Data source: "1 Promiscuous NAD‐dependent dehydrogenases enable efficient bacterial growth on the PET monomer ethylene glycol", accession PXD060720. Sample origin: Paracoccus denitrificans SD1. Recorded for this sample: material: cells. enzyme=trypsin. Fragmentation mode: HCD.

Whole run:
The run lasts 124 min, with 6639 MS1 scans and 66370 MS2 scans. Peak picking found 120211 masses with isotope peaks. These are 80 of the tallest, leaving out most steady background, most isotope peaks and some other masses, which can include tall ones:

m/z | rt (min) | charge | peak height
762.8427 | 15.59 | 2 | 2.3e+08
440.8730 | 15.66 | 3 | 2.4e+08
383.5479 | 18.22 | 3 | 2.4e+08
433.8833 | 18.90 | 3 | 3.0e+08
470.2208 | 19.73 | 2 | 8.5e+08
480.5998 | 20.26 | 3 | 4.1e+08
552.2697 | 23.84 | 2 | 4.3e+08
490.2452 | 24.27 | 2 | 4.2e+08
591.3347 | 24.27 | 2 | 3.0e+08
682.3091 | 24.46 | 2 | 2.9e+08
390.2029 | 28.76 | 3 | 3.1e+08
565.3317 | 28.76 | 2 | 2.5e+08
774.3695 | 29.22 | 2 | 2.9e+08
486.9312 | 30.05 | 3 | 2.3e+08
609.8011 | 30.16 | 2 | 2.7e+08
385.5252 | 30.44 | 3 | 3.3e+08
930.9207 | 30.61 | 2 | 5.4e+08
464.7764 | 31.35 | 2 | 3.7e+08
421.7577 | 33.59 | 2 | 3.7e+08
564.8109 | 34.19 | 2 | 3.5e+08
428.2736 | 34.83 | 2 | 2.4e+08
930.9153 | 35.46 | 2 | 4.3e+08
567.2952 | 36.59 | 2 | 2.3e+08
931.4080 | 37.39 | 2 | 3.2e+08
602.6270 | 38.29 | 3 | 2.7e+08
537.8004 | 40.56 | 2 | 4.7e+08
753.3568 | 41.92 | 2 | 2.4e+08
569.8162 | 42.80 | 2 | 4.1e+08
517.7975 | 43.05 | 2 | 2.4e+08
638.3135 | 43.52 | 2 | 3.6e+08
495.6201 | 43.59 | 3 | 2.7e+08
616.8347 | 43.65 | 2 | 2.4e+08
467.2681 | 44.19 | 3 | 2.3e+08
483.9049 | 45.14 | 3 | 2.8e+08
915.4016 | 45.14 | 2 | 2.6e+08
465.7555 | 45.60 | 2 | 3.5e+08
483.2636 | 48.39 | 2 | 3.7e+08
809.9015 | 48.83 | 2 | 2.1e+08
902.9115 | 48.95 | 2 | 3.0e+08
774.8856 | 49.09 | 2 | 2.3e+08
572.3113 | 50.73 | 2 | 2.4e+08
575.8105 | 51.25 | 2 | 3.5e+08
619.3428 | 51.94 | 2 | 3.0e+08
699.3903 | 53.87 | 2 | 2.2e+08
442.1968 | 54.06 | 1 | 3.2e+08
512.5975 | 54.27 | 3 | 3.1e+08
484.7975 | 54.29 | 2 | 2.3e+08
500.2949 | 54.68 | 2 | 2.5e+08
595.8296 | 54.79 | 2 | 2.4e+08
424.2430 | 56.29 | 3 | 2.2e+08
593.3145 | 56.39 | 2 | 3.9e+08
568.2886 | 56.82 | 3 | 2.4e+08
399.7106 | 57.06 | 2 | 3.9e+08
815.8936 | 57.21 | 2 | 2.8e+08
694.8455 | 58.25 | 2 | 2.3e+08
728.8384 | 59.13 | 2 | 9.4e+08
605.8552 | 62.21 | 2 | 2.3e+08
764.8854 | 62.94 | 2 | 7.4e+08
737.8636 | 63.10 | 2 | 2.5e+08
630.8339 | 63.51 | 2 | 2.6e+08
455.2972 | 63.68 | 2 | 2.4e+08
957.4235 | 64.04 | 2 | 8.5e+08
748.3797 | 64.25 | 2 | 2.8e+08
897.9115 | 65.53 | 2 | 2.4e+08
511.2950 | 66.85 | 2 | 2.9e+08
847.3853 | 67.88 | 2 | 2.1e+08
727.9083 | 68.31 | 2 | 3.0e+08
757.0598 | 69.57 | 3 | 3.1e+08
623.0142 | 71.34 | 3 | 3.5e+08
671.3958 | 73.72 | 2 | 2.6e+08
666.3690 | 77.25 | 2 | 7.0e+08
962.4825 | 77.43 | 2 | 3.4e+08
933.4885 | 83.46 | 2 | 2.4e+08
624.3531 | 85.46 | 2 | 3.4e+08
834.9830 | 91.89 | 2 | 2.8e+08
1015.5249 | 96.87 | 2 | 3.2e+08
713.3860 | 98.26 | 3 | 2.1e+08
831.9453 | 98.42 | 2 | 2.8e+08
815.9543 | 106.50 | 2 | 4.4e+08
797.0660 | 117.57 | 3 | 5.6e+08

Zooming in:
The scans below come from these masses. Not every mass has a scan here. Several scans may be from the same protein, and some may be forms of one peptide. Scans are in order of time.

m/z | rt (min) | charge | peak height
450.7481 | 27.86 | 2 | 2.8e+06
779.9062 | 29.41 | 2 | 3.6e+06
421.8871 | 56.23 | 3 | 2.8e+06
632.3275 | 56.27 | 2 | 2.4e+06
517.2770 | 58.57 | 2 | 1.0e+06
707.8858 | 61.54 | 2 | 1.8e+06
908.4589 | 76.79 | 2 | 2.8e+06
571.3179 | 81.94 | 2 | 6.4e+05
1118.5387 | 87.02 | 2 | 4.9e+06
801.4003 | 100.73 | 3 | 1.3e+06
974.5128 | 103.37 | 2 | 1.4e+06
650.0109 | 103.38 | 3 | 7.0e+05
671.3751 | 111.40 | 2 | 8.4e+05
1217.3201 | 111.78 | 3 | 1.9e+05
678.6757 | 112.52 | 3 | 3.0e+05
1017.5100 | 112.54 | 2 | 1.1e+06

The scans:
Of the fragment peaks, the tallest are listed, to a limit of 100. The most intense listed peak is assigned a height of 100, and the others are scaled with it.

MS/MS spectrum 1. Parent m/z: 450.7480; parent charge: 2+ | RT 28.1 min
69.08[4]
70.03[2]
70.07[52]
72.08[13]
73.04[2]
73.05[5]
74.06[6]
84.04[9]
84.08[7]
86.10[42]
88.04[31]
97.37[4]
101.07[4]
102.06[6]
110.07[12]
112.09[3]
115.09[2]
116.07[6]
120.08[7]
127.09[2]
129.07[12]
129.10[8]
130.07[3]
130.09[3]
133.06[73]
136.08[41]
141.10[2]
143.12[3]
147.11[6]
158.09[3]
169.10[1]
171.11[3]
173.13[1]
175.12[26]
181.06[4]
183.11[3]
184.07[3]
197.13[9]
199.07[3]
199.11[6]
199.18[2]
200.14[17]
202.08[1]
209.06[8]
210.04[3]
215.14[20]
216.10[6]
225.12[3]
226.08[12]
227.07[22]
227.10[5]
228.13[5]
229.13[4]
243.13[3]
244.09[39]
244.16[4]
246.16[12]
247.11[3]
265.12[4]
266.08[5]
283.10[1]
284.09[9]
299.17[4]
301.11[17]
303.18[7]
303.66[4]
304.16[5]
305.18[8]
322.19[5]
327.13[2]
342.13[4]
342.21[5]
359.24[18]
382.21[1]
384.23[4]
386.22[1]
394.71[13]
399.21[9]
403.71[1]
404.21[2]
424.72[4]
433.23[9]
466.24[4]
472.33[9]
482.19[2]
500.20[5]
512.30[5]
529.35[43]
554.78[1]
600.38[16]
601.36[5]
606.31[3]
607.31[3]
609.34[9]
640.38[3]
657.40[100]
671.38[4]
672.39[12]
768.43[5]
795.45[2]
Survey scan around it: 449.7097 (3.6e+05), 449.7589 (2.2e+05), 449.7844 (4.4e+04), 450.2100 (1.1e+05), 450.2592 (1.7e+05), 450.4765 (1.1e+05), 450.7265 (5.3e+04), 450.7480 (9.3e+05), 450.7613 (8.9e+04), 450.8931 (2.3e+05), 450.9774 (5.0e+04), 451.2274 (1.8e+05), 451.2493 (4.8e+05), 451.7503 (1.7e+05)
Putative IDs:
* DQGAGLLAR (very high, 99%)
Protein: Putative transcriptional regulator, ModE family (Pden_2664, A1B5F7)
Peak labels: y1 175.12; y2 246.16; y3 359.24; y4 472.33; y5 529.35; y6 600.38; y7 657.40; b2 244.09; b3 301.11; y1-NH3 158.09; y2-NH3 229.13; y3-NH3 342.21; y7-NH3 640.38; y8-NH3 768.43; b2-H2O 226.08; b2-NH3 227.07; b3-H2O 283.10; b3-NH3 284.09; a1 88.04; a2 216.10; int(GA) 129.07; int(GL-CO) 143.12; int(GL) 171.11; int(GAGL) 299.17; imm(Q-NH3) 84.04; imm(L/I) 86.10; imm(Q) 101.07; imm(R-NH3) 112.09

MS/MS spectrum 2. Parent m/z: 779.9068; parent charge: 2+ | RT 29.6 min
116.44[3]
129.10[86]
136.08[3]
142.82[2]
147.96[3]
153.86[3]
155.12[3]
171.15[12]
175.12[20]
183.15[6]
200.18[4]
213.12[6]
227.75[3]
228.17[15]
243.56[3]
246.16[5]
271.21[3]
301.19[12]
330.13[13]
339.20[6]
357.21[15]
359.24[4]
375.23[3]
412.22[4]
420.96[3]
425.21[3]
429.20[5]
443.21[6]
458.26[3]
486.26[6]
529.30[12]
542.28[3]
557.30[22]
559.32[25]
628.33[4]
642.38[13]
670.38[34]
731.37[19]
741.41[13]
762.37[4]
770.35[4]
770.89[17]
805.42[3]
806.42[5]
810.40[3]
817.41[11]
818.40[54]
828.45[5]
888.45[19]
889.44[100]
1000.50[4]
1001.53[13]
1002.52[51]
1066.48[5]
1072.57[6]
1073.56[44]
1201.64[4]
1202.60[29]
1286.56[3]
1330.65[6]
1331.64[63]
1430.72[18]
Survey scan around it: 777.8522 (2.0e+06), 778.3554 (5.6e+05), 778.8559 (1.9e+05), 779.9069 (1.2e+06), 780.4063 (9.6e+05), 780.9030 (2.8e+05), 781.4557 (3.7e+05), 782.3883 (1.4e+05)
Putative IDs: unidentified

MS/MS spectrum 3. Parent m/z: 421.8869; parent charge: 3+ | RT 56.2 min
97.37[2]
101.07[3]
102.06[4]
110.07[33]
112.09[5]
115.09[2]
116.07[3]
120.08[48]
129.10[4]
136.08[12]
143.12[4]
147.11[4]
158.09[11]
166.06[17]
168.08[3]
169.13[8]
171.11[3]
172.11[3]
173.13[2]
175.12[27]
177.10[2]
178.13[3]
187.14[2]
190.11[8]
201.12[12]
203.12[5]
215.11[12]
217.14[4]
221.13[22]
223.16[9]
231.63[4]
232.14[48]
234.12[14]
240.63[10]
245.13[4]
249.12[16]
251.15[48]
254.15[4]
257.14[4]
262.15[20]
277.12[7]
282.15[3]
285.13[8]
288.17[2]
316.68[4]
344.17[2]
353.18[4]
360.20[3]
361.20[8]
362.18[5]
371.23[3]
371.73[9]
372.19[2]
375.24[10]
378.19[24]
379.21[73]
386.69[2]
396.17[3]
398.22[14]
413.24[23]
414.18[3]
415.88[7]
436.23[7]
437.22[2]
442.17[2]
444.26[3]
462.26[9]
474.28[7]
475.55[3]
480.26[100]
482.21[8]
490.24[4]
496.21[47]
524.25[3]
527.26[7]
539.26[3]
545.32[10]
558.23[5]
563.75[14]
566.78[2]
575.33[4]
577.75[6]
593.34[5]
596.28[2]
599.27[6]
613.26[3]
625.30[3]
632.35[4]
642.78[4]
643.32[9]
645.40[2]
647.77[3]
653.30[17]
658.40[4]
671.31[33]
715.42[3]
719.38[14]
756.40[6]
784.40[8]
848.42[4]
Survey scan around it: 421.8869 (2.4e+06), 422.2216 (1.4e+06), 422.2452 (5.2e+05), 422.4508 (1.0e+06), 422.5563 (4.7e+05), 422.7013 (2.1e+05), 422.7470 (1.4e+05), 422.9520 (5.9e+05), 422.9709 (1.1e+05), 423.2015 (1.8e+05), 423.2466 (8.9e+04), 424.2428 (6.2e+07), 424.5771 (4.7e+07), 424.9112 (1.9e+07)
Putative IDs:
* LHFESGLTFGR (very high, 99%)
Protein: Putative transcriptional regulator, ModE family (Pden_2664, A1B5F7)
Peak labels: y1 175.12; y2 232.14; y3 379.21; y3++ 190.11; y4 480.26; y4++ 240.63; y5 593.34; b2 251.15; b3 398.22; b4 527.26; b6 671.31; b7 784.40; y1-NH3 158.09; y2-NH3 215.11; y3-H2O 361.20; y3-NH3 362.18; y4-H2O++ 231.63; y5-H2O 575.33; y5-H2O++ 288.17; y6-H2O 632.35; y6-H2O++ 316.68; y7-H2O 719.38; y7-H2O++ 360.20; y8-H2O 848.42; y10-H2O++ 566.78; b5-H2O 596.28; b6-H2O 653.30; a2 223.16; a6 643.32; a7 756.40; precursor-H2O+++ 415.88; int(GL-CO) 143.12; int(GL) 171.11; int(TF-CO) 221.13; int(TF) 249.12; int(HF-CO) 257.14; int(FE) 277.12; int(HF) 285.13; int(HFE-H2O) 396.17; int(HFE) 414.18; imm(E) 102.06; imm(H) 110.07; imm(R-NH3) 112.09; imm(F) 120.08

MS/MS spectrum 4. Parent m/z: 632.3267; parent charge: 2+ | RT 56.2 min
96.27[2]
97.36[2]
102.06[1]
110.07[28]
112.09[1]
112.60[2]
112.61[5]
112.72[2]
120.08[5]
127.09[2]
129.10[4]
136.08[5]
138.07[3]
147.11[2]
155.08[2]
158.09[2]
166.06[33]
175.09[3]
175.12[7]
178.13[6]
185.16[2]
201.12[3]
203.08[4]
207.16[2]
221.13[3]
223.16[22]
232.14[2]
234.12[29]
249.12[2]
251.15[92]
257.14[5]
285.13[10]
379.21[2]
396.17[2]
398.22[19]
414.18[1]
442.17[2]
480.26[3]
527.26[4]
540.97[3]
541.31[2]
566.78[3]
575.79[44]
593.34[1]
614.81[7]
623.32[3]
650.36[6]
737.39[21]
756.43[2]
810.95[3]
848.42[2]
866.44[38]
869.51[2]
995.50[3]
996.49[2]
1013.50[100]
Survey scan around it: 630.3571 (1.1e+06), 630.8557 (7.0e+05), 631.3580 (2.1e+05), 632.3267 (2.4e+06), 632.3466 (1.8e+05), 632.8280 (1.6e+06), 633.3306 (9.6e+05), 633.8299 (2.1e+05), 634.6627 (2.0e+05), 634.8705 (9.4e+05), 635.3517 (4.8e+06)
The same neutral mass as scan 3, in a different charge state and at about the same time. Recurring here: that scan's b2, b3, b4, y1, y2, y3, y4 and y5.
Putative IDs:
* LHFESGLTFGR (very high, 99%)
Protein: Putative transcriptional regulator, ModE family (Pden_2664, A1B5F7)
Peak labels: y1 175.12; y2 232.14; y3 379.21; y4 480.26; y5 593.34; y6 650.36; y7 737.39; y8 866.44; y9 1013.50; y10++ 575.79; b2 251.15; b3 398.22; b4 527.26; y1-NH3 158.09; y8-H2O 848.42; y9-H2O 995.50; y9-NH3 996.49; y10-H2O++ 566.78; a2 223.16; precursor-H2O++ 623.32; int(TF-CO) 221.13; int(TF) 249.12; int(HF-CO) 257.14; int(HF) 285.13; int(HFE-H2O) 396.17; int(HFE) 414.18; imm(E) 102.06; imm(H) 110.07; imm(R-NH3) 112.09; imm(F) 120.08

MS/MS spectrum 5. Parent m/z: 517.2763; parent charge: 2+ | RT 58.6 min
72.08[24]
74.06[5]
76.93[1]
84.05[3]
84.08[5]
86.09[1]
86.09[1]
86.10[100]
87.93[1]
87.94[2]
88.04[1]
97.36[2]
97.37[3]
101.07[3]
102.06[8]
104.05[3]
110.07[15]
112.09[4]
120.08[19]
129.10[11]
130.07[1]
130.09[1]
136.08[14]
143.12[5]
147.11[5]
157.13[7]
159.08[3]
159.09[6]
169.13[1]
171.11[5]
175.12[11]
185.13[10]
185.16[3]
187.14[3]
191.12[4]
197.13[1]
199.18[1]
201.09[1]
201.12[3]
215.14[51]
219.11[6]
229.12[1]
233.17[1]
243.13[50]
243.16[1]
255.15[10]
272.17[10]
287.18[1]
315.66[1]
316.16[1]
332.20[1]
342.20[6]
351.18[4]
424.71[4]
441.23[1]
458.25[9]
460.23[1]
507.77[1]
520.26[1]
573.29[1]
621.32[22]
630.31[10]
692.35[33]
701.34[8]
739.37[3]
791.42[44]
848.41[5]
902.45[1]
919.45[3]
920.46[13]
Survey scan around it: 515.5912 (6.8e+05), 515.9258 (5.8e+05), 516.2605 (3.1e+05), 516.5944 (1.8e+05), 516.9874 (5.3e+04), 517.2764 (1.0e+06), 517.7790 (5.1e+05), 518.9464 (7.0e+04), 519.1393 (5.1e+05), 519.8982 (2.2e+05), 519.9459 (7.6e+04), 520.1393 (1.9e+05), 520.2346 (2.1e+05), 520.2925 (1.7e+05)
Putative IDs:
* LEVAYWPR (very high, 99%)
Protein: SGNH hydrolase-type esterase domain-containing protein (Pden_3602, A1B825)
Peak labels: y1 175.12; y2 272.17; y3 458.25; y4 621.32; y5 692.35; y6 791.42; y7 920.46; b2 243.13; b3 342.20; y2-NH3 255.15; y3-NH3 441.23; y7-H2O 902.45; a2 215.14; int(VA-CO) 143.12; int(VA) 171.11; int(EV-CO) 201.12; int(EV) 229.12; int(VAYW) 520.26; imm(V) 72.08; imm(E-H2O) 84.05; imm(L/I) 86.10; imm(E) 102.06; imm(R-NH3) 112.09; imm(Y) 136.08; imm(W) 159.09

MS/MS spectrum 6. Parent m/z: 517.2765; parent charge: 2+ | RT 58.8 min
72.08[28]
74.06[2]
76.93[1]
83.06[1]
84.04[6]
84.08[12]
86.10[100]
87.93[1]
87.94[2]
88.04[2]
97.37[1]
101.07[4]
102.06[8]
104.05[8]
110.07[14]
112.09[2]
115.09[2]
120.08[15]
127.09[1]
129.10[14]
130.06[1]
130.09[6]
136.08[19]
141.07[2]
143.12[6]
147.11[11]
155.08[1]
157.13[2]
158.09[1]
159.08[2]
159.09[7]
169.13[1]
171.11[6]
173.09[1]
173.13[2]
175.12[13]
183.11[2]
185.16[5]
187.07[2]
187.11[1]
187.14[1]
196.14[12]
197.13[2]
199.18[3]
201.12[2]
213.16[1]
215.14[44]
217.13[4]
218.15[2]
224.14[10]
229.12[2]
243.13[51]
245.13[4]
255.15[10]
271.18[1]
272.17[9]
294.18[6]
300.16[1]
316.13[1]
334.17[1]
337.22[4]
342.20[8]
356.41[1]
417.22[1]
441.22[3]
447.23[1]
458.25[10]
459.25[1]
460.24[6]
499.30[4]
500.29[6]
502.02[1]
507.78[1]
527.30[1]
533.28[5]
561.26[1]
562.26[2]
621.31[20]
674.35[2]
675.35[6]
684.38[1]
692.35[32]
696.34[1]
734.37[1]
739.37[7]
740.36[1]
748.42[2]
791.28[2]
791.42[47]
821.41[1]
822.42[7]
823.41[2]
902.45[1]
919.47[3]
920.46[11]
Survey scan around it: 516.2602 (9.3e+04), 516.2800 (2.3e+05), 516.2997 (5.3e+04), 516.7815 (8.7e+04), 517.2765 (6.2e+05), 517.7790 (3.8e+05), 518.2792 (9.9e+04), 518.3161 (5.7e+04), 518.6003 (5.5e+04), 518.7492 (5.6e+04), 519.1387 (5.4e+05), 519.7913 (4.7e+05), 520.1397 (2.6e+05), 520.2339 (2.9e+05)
The same precursor as scan 5 and at about the same time. The peaks in common include that scan's b3, y1, y2, y3, y4, y5, y6 and y7.
Putative IDs:
* LEVAYWPR (very high, 99%)
Protein: SGNH hydrolase-type esterase domain-containing protein (Pden_3602, A1B825)
Peak labels: y1 175.12; y2 272.17; y3 458.25; y4 621.31; y5 692.35; y6 791.42; y7 920.46; b2 243.13; b3 342.20; y1-NH3 158.09; y2-NH3 255.15; y3-NH3 441.22; y7-H2O 902.45; a2 215.14; int(VA-CO) 143.12; int(VA) 171.11; int(EV-CO) 201.12; int(EV) 229.12; int(EVA) 300.16; int(VAY) 334.17; imm(V) 72.08; imm(E-H2O) 84.04; imm(L/I) 86.10; imm(E) 102.06; imm(R-NH3) 112.09; imm(Y) 136.08; imm(W) 159.09

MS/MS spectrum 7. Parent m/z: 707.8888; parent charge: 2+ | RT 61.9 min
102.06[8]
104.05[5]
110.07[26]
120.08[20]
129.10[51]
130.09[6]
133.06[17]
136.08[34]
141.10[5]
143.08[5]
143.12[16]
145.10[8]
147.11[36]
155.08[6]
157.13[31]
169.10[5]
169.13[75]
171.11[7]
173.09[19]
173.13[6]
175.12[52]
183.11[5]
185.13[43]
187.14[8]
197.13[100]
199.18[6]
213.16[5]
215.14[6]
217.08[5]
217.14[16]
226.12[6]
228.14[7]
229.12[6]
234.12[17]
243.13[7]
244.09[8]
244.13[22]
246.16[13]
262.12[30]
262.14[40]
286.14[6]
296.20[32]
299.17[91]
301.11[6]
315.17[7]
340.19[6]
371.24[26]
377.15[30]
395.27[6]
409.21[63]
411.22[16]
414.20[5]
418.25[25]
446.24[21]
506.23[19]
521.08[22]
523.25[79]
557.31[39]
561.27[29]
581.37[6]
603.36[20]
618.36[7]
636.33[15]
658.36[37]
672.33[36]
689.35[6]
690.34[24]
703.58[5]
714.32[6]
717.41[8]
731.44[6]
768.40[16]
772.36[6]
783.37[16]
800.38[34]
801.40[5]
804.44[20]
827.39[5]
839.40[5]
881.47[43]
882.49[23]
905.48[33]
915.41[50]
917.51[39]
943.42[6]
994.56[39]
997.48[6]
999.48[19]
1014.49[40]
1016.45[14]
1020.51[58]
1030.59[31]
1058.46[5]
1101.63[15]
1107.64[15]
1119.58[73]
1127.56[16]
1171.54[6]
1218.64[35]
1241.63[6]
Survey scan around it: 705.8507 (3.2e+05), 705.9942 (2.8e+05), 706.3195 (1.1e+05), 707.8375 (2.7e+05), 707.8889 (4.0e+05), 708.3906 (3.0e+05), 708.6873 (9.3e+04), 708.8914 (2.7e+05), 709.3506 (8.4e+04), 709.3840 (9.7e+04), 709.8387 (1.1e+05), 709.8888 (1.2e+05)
Putative IDs:
* VPVVDTSNPFIAR (very high, 99%)
Protein: Phosphoribulokinase (Pden_1696, A1B2P9)
Peak labels: y1 175.12; y2 246.16; y5 603.36; y6 717.41; y7 804.44; y8 905.48; y9 1020.51; y10 1119.58; y11 1218.64; y12++ 658.36; b2 197.13; b3 296.20; b4 395.27; a2 169.13; int(PVVD) 411.22; imm(F) 120.08
Probably co-isolated: GNELKPEIIIVDQDGEPVR, charge 3, m/z 707.71; its peaks: b3 301.11; y3 371.24; b4 414.20; y5 557.31; y6 672.33; b8 881.47; y8 915.41; b9 994.56; y9 1014.49; b10 1107.64

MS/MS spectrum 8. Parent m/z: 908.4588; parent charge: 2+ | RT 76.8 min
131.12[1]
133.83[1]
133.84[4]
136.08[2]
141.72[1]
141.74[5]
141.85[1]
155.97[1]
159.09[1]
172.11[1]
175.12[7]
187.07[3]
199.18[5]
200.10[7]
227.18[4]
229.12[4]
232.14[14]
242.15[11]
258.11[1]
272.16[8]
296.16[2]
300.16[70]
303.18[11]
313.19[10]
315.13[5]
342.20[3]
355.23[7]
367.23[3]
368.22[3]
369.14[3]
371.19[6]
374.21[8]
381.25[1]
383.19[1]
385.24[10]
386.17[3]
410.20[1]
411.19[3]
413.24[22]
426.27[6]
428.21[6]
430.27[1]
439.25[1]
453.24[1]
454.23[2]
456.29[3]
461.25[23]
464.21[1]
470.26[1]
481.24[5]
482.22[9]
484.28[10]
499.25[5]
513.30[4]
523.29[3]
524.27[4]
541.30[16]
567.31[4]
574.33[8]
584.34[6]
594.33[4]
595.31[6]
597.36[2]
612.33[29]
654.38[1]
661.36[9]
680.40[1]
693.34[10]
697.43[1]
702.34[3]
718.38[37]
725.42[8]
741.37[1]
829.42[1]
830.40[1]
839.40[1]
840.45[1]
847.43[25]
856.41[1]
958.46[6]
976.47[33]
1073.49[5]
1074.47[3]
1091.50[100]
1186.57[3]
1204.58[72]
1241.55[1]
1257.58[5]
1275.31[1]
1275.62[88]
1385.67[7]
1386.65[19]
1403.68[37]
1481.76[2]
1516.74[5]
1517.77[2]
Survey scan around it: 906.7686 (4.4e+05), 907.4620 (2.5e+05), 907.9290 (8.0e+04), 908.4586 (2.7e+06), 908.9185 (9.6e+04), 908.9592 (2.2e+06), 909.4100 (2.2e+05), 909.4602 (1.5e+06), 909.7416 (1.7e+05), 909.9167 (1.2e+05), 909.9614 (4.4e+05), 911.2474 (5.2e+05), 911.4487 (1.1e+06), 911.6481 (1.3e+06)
Putative IDs:
* ADLLQAIDEEGSISAAGR (very high, 99%)
Protein: Putative transcriptional regulator, ModE family (Pden_2664, A1B5F7)
Peak labels: y1 175.12; y2 232.14; y3 303.18; y4 374.21; y5 461.25; y6 574.33; y7 661.36; y8 718.38; y9 847.43; y10 976.47; y11 1091.50; y12 1204.58; y13 1275.62; y14 1403.68; y14++ 702.34; b2 187.07; b3 300.16; b4 413.24; b5 541.30; b6 612.33; b7 725.42; b8 840.45; y9-H2O 829.42; y9-NH3 830.40; y10-H2O 958.46; y11-H2O 1073.49; y11-NH3 1074.47; y12-H2O 1186.57; y14-H2O 1385.67; y14-NH3 1386.65; y14-H2O++ 693.34; b5-H2O 523.29; b5-NH3 524.27; b6-H2O 594.33; b6-NH3 595.31; a3 272.16; a4 385.24; a5 513.30; a6 584.34; a7 697.43; int(QA-CO) 172.11; int(LL-CO) 199.18; int(QA) 200.10; int(LL) 227.18; int(DL) 229.12; int(LQ) 242.15; int(LQA) 313.19; int(DLL) 342.20; int(LLQ) 355.23; int(LLQA) 426.27; int(QAID) 428.21; int(DLLQ) 470.26

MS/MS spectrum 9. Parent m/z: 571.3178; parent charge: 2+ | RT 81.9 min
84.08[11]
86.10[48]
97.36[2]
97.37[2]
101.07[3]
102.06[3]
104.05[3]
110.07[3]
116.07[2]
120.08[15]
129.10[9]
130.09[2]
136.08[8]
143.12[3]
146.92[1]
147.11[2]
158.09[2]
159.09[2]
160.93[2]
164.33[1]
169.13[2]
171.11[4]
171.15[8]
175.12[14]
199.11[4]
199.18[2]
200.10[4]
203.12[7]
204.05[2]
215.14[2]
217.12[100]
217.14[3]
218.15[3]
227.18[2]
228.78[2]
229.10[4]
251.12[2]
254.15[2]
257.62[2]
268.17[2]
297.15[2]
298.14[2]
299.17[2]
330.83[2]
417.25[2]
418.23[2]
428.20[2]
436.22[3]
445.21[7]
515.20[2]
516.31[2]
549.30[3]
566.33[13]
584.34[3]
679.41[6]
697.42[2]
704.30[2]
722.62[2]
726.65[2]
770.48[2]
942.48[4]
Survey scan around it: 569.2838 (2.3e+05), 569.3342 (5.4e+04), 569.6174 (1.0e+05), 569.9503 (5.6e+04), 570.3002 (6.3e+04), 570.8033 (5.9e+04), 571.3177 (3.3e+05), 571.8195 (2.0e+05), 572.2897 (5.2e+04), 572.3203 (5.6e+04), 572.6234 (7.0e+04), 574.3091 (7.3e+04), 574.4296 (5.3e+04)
Putative IDs:
* QAVATLIPMPT (very high, 98%)
Protein: SGNH hydrolase-type esterase domain-containing protein (Pden_3602, A1B825)
Peak labels: y2 217.12; y4 445.21; b2 200.10; b3 299.17; b6 584.34; b7 697.42; y1-H2O 102.06; y2-H2O 199.11; b6-H2O 566.33; b7-H2O 679.41; a1 101.07; int(AV-CO) 143.12; int(AV) 171.11; int(LI-CO) 199.18; int(TL) 215.14; int(LI) 227.18; int(PM) 229.10; imm(L/I) 86.10; imm(M) 104.05

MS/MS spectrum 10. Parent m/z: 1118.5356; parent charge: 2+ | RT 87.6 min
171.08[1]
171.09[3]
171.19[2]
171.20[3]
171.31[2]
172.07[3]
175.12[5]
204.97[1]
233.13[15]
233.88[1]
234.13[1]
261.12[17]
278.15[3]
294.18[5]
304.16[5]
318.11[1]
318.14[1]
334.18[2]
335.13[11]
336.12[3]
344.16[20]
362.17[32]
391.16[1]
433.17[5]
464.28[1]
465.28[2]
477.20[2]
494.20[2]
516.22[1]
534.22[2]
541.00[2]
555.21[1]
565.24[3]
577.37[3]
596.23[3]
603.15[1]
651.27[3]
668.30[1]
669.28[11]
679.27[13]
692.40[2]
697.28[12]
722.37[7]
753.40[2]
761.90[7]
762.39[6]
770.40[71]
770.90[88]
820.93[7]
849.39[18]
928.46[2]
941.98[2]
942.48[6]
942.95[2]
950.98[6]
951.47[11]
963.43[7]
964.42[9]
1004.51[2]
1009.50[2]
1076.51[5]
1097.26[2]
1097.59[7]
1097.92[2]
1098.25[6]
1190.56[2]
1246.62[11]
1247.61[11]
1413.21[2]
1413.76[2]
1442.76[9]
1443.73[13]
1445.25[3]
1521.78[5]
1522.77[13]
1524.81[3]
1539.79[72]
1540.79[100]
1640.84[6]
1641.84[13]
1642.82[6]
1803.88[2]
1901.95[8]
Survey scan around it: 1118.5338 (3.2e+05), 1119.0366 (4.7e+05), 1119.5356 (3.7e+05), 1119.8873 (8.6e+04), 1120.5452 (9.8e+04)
Putative IDs: no reliable match

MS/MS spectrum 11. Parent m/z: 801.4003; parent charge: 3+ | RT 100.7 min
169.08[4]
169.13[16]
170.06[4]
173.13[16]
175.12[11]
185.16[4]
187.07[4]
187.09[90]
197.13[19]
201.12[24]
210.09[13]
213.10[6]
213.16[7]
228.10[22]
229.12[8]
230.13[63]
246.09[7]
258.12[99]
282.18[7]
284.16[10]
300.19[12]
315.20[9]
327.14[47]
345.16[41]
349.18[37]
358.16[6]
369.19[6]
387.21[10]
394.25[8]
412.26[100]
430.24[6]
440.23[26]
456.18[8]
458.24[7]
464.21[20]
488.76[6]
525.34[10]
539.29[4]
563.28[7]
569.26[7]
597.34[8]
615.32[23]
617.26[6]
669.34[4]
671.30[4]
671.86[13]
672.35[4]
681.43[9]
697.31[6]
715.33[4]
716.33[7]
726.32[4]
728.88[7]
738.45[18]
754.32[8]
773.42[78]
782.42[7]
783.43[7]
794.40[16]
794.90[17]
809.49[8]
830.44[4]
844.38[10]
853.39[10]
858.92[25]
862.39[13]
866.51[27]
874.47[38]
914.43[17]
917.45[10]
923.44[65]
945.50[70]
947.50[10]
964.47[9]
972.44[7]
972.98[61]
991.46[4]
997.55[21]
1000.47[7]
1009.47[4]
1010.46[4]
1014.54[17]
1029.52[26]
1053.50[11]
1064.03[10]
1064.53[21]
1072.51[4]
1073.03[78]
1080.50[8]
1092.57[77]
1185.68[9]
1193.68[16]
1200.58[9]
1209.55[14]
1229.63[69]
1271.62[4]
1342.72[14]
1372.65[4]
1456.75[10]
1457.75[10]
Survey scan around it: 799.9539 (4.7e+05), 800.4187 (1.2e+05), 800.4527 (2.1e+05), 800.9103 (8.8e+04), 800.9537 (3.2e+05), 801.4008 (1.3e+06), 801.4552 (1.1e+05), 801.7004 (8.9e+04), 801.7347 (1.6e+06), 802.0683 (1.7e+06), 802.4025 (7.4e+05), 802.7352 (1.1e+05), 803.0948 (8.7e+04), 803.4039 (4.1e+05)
Putative IDs:
* AWSLVEEMNLHFATPLVDSSR (very high, 99%)
Protein: Putative transcriptional regulator, ModE family (Pden_2664, A1B5F7)
Peak labels: y1 175.12; y3 349.18; y4 464.21; y5 563.28; y7 773.42; y7++ 387.21; y8 874.47; y9 945.50; y10 1092.57; y11 1229.63; y11++ 615.32; y12 1342.72; y12++ 671.86; y13 1456.75; y13++ 728.88; y14++ 794.40; y15++ 858.92; y16++ 923.44; y17++ 972.98; y18++ 1029.52; y19++ 1073.03; b2 258.12; b3 345.16; b4 458.24; y16-H2O++ 914.43; y17-NH3++ 964.47; y19-H2O++ 1064.03; y19-NH3++ 1064.53; b3-H2O 327.14; b4-H2O 440.23; b5-H2O 539.29; a2 230.13; a4 430.24; int(SL-CO) 173.13; int(LV-CO) 185.16; int(SL) 201.12; int(LV) 213.16; int(VE) 229.12; int(MN) 246.09; int(SLV-H2O) 282.18; int(SLV) 300.19; int(VEE) 358.16; y14++ iso1 794.90; y13 iso1 1457.75
Probably co-isolated: EGADTIAGFFAEPVMGAGGVIPPAK, charge 3, m/z 801.41; its peaks: b2 187.07; y3 315.20; y4 412.26; y5 525.34; y7 681.43; b8 715.33; y8 738.45; y9 809.49; b9 862.39; y10 866.51; y11 997.55; b11 1080.50; b12 1209.55

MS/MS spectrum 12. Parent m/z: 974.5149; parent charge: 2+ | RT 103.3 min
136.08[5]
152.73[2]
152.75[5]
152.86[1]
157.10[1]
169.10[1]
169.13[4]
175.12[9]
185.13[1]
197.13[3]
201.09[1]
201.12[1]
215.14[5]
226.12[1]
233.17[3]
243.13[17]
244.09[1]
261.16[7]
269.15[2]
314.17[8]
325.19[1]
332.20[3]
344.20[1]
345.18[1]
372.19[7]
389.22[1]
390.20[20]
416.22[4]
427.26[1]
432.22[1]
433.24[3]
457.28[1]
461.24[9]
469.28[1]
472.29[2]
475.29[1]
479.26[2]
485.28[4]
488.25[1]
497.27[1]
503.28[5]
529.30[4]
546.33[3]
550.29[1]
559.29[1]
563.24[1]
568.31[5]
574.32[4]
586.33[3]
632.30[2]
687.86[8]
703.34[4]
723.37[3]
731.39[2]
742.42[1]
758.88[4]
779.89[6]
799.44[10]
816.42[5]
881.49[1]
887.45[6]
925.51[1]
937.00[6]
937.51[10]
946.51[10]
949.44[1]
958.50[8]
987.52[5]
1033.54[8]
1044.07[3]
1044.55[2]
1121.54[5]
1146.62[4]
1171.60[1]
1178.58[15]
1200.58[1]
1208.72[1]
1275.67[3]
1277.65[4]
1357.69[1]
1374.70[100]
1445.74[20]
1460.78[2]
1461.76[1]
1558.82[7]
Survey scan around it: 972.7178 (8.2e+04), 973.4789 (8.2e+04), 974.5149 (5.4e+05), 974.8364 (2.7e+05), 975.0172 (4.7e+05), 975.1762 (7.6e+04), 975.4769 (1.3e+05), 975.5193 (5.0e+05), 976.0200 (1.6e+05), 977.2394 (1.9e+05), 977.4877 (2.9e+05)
Putative IDs:
* ELFLAPVGYAALAEAAADR (very high, 99%)
Protein: SGNH hydrolase-type esterase domain-containing protein (Pden_3602, A1B825)
Peak labels: y1 175.12; y4 432.22; y6 632.30; y7 703.34; y8 816.42; y9 887.45; y10 958.50; y12 1178.58; y13 1277.65; y14 1374.70; y14++ 687.86; y15++ 723.37; y16 1558.82; b2 243.13; b3 390.20; b4 503.28; b5 574.32; y14-NH3 1357.69; b3-H2O 372.19; b4-H2O 485.28; a2 215.14; a4 475.29; a5 546.33; int(VG) 157.10; int(AP) 169.10; int(PV-CO) 169.13; int(LA) 185.13; int(PV) 197.13; int(AE) 201.09; int(LF-CO) 233.17; int(LF) 261.16; int(LAE) 314.17; int(APVG) 325.19; int(FLA) 332.20; int(PVGYAA) 559.29; imm(Y) 136.08

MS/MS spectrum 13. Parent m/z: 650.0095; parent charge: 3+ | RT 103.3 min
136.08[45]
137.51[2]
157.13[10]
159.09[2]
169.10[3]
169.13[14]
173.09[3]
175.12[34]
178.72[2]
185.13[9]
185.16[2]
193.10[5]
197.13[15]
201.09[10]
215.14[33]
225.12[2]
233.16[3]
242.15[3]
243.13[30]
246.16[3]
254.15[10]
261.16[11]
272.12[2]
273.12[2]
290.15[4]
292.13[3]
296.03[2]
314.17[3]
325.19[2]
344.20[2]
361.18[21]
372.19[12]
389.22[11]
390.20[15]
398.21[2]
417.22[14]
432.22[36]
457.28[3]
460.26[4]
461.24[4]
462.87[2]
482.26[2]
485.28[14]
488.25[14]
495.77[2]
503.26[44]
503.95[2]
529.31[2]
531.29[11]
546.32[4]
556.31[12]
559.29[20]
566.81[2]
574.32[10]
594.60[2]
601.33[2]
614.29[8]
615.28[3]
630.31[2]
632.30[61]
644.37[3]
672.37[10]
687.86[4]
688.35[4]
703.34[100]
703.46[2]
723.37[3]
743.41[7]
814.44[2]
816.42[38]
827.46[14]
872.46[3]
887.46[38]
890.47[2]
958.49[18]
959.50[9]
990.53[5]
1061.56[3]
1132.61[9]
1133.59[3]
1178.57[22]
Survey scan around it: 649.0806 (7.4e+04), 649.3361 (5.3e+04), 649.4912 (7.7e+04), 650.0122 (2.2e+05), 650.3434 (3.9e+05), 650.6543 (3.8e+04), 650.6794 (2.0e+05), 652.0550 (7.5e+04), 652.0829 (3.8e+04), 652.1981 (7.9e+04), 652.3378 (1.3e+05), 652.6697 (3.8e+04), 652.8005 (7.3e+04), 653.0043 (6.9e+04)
The same neutral mass as scan 12, in a different charge state and at about the same time. Shared peaks include that scan's y6, y7, y8, y9, y10, y12, y14++ and y15++.
Putative IDs:
* ELFLAPVGYAALAEAAADR (very high, 99%)
Protein: SGNH hydrolase-type esterase domain-containing protein (Pden_3602, A1B825)
Peak labels: y1 175.12; y2 290.15; y3 361.18; y4 432.22; y5 503.26; y6 632.30; y7 703.34; y8 816.42; y9 887.46; y10 958.49; y12 1178.57; y14++ 687.86; y15++ 723.37; b2 243.13; b3 390.20; b5 574.32; b8 827.46; b9 990.53; b10 1061.56; b11 1132.61; y2-NH3 273.12; y6-H2O 614.29; b2-H2O 225.12; b3-H2O 372.19; b4-H2O 485.28; b5-H2O 556.31; a2 215.14; a5 546.32; int(LA-CO) 157.13; int(AP) 169.10; int(PV-CO) 169.13; int(AE-CO) 173.09; int(LA) 185.13; int(PV) 197.13; int(AE) 201.09; int(LF-CO) 233.16; int(PVG) 254.15; int(LF) 261.16; int(AEA) 272.12; int(GYA) 292.13; int(LAE) 314.17; int(APVG) 325.19; int(PVGY) 417.22; int(PVGYA) 488.25; int(PVGYAA) 559.29; imm(Y) 136.08

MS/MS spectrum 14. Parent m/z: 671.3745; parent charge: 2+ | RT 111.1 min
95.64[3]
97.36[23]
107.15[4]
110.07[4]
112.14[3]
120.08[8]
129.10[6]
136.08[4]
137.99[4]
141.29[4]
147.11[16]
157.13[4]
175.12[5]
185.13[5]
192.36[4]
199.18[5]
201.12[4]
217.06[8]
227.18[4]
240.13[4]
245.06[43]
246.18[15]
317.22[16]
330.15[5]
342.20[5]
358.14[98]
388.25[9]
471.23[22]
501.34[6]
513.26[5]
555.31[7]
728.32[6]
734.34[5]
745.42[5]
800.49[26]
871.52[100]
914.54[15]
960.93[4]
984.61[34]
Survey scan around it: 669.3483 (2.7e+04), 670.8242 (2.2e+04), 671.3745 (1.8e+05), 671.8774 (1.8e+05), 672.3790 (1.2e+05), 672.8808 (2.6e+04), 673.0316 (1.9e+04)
Putative IDs: unidentified

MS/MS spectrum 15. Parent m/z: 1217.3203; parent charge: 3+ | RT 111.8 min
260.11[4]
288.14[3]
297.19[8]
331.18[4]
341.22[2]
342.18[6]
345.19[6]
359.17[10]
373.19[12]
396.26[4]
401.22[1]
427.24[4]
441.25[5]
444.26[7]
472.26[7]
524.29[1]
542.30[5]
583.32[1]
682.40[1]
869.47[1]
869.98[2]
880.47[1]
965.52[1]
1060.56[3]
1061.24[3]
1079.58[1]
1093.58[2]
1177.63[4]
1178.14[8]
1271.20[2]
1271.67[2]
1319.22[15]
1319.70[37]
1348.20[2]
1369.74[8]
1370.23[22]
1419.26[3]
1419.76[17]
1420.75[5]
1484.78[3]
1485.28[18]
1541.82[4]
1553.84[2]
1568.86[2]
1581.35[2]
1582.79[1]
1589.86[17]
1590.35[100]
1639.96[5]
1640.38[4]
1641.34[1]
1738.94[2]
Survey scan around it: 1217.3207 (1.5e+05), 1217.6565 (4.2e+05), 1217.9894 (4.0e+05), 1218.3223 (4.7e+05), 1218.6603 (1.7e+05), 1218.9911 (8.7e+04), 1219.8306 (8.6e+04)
Putative IDs:
* LAGMVPIMVTPWPVSAAPMRPLATYQGELLNAVR (low, 60%)
Protein: SGNH hydrolase-type esterase domain-containing protein (Pden_3602, A1B825), if the peptide is right
Peak labels: y20++ 1079.58; y22++ 1177.63; y24++ 1319.22; y25++ 1369.74; y26++ 1419.26; y27++ 1484.78; y29++ 1589.86; b4 373.19; b5 472.26; b7 682.40; y29-NH3++ 1581.35; b21-NH3++ 1093.58; a4 345.19; a5 444.26; y22++ iso1 1178.14; y25++ iso1 1370.23

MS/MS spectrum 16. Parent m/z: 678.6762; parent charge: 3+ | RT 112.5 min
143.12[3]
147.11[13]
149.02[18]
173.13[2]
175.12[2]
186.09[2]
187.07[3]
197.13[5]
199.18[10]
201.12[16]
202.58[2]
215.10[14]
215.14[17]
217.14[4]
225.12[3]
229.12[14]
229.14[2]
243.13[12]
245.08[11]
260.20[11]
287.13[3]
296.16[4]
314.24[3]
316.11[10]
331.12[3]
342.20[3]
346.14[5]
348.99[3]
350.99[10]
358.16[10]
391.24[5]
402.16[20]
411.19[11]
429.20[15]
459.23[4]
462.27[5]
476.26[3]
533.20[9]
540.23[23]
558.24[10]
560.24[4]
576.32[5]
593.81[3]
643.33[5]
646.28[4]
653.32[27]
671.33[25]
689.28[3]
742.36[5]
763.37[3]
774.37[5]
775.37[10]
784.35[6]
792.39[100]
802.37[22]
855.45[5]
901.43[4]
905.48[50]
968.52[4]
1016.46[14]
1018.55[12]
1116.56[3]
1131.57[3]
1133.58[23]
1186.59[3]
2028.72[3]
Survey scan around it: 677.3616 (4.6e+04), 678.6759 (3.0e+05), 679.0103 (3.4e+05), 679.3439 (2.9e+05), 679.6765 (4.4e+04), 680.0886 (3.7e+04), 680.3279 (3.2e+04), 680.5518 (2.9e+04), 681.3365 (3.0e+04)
Putative IDs:
* ELADELMVDLIDTNAMLK (very high, 99%)
Protein: SGNH hydrolase-type esterase domain-containing protein (Pden_3602, A1B825)
Peak labels: y1 147.11; y2 260.20; y3 391.24; y4 462.27; y5 576.32; y7 792.39; y8 905.48; y9 1018.55; y10 1133.58; b2 243.13; b4 429.20; b5 558.24; b6 671.33; b7 802.37; b8 901.43; b9 1016.46; y7-NH3 775.37; y10-NH3 1116.56; b2-H2O 225.12; b3-H2O 296.16; b4-H2O 411.19; b5-H2O 540.23; b6-H2O 653.32; b7-H2O 784.35; a2 215.14; a6 643.33; a7 774.37; int(NA) 186.09; int(AD) 187.07; int(DL-CO) 201.12; int(VD) 215.10; int(DL) 229.12; int(DE) 245.08; int(TNA) 287.13; int(ADE) 316.11; int(DTN) 331.12; int(DLI) 342.20; int(MVD) 346.14; int(DEL) 358.16; int(DTNA) 402.16; int(LMVD) 459.23

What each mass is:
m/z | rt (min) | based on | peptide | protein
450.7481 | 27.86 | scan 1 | DQGAGLLAR | Putative transcriptional regulator, ModE family (A1B5F7)
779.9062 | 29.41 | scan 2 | unassigned | -
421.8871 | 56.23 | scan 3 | LHFESGLTFGR | Putative transcriptional regulator, ModE family (A1B5F7)
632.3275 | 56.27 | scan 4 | LHFESGLTFGR | Putative transcriptional regulator, ModE family (A1B5F7)
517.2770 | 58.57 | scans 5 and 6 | LEVAYWPR | SGNH hydrolase-type esterase domain-containing protein (A1B825)
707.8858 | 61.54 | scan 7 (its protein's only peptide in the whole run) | VPVVDTSNPFIAR | Phosphoribulokinase (A1B2P9) (rests on one peptide)
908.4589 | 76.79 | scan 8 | ADLLQAIDEEGSISAAGR | Putative transcriptional regulator, ModE family (A1B5F7)
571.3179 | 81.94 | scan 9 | QAVATLIPMPT | SGNH hydrolase-type esterase domain-containing protein (A1B825)
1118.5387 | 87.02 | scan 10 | unassigned | -
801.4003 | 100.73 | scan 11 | AWSLVEEMNLHFATPLVDSSR | Putative transcriptional regulator, ModE family (A1B5F7)
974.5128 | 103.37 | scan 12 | ELFLAPVGYAALAEAAADR | SGNH hydrolase-type esterase domain-containing protein (A1B825)
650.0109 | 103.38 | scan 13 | ELFLAPVGYAALAEAAADR | SGNH hydrolase-type esterase domain-containing protein (A1B825)
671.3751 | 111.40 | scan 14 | unassigned | -
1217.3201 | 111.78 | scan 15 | LAGMVPIMVTPWPVSAAPMRPLATYQGELLNAVR (uncertain) | SGNH hydrolase-type esterase domain-containing protein (A1B825), if the peptide is right
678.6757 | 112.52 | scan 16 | ELADELMVDLIDTNAMLK | SGNH hydrolase-type esterase domain-containing protein (A1B825)
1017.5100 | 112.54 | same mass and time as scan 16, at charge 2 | ELADELMVDLIDTNAMLK | SGNH hydrolase-type esterase domain-containing protein (A1B825)

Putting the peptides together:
- Scans 1, 3, 4, 8 and 11: 4 peptides of Putative transcriptional regulator, ModE family (Pden_2664, A1B5F7). These scans cover residues 11-21, 24-41, 50-70 and 100-108 of its 118 residues.
- Scans 5, 6, 9, 12, 13 and 16: 4 peptides of SGNH hydrolase-type esterase domain-containing protein (Pden_3602, A1B825). These scans cover residues 49-67, 131-138, 300-317 and 675-685 of its 685 residues. Scan 15 may belong here too.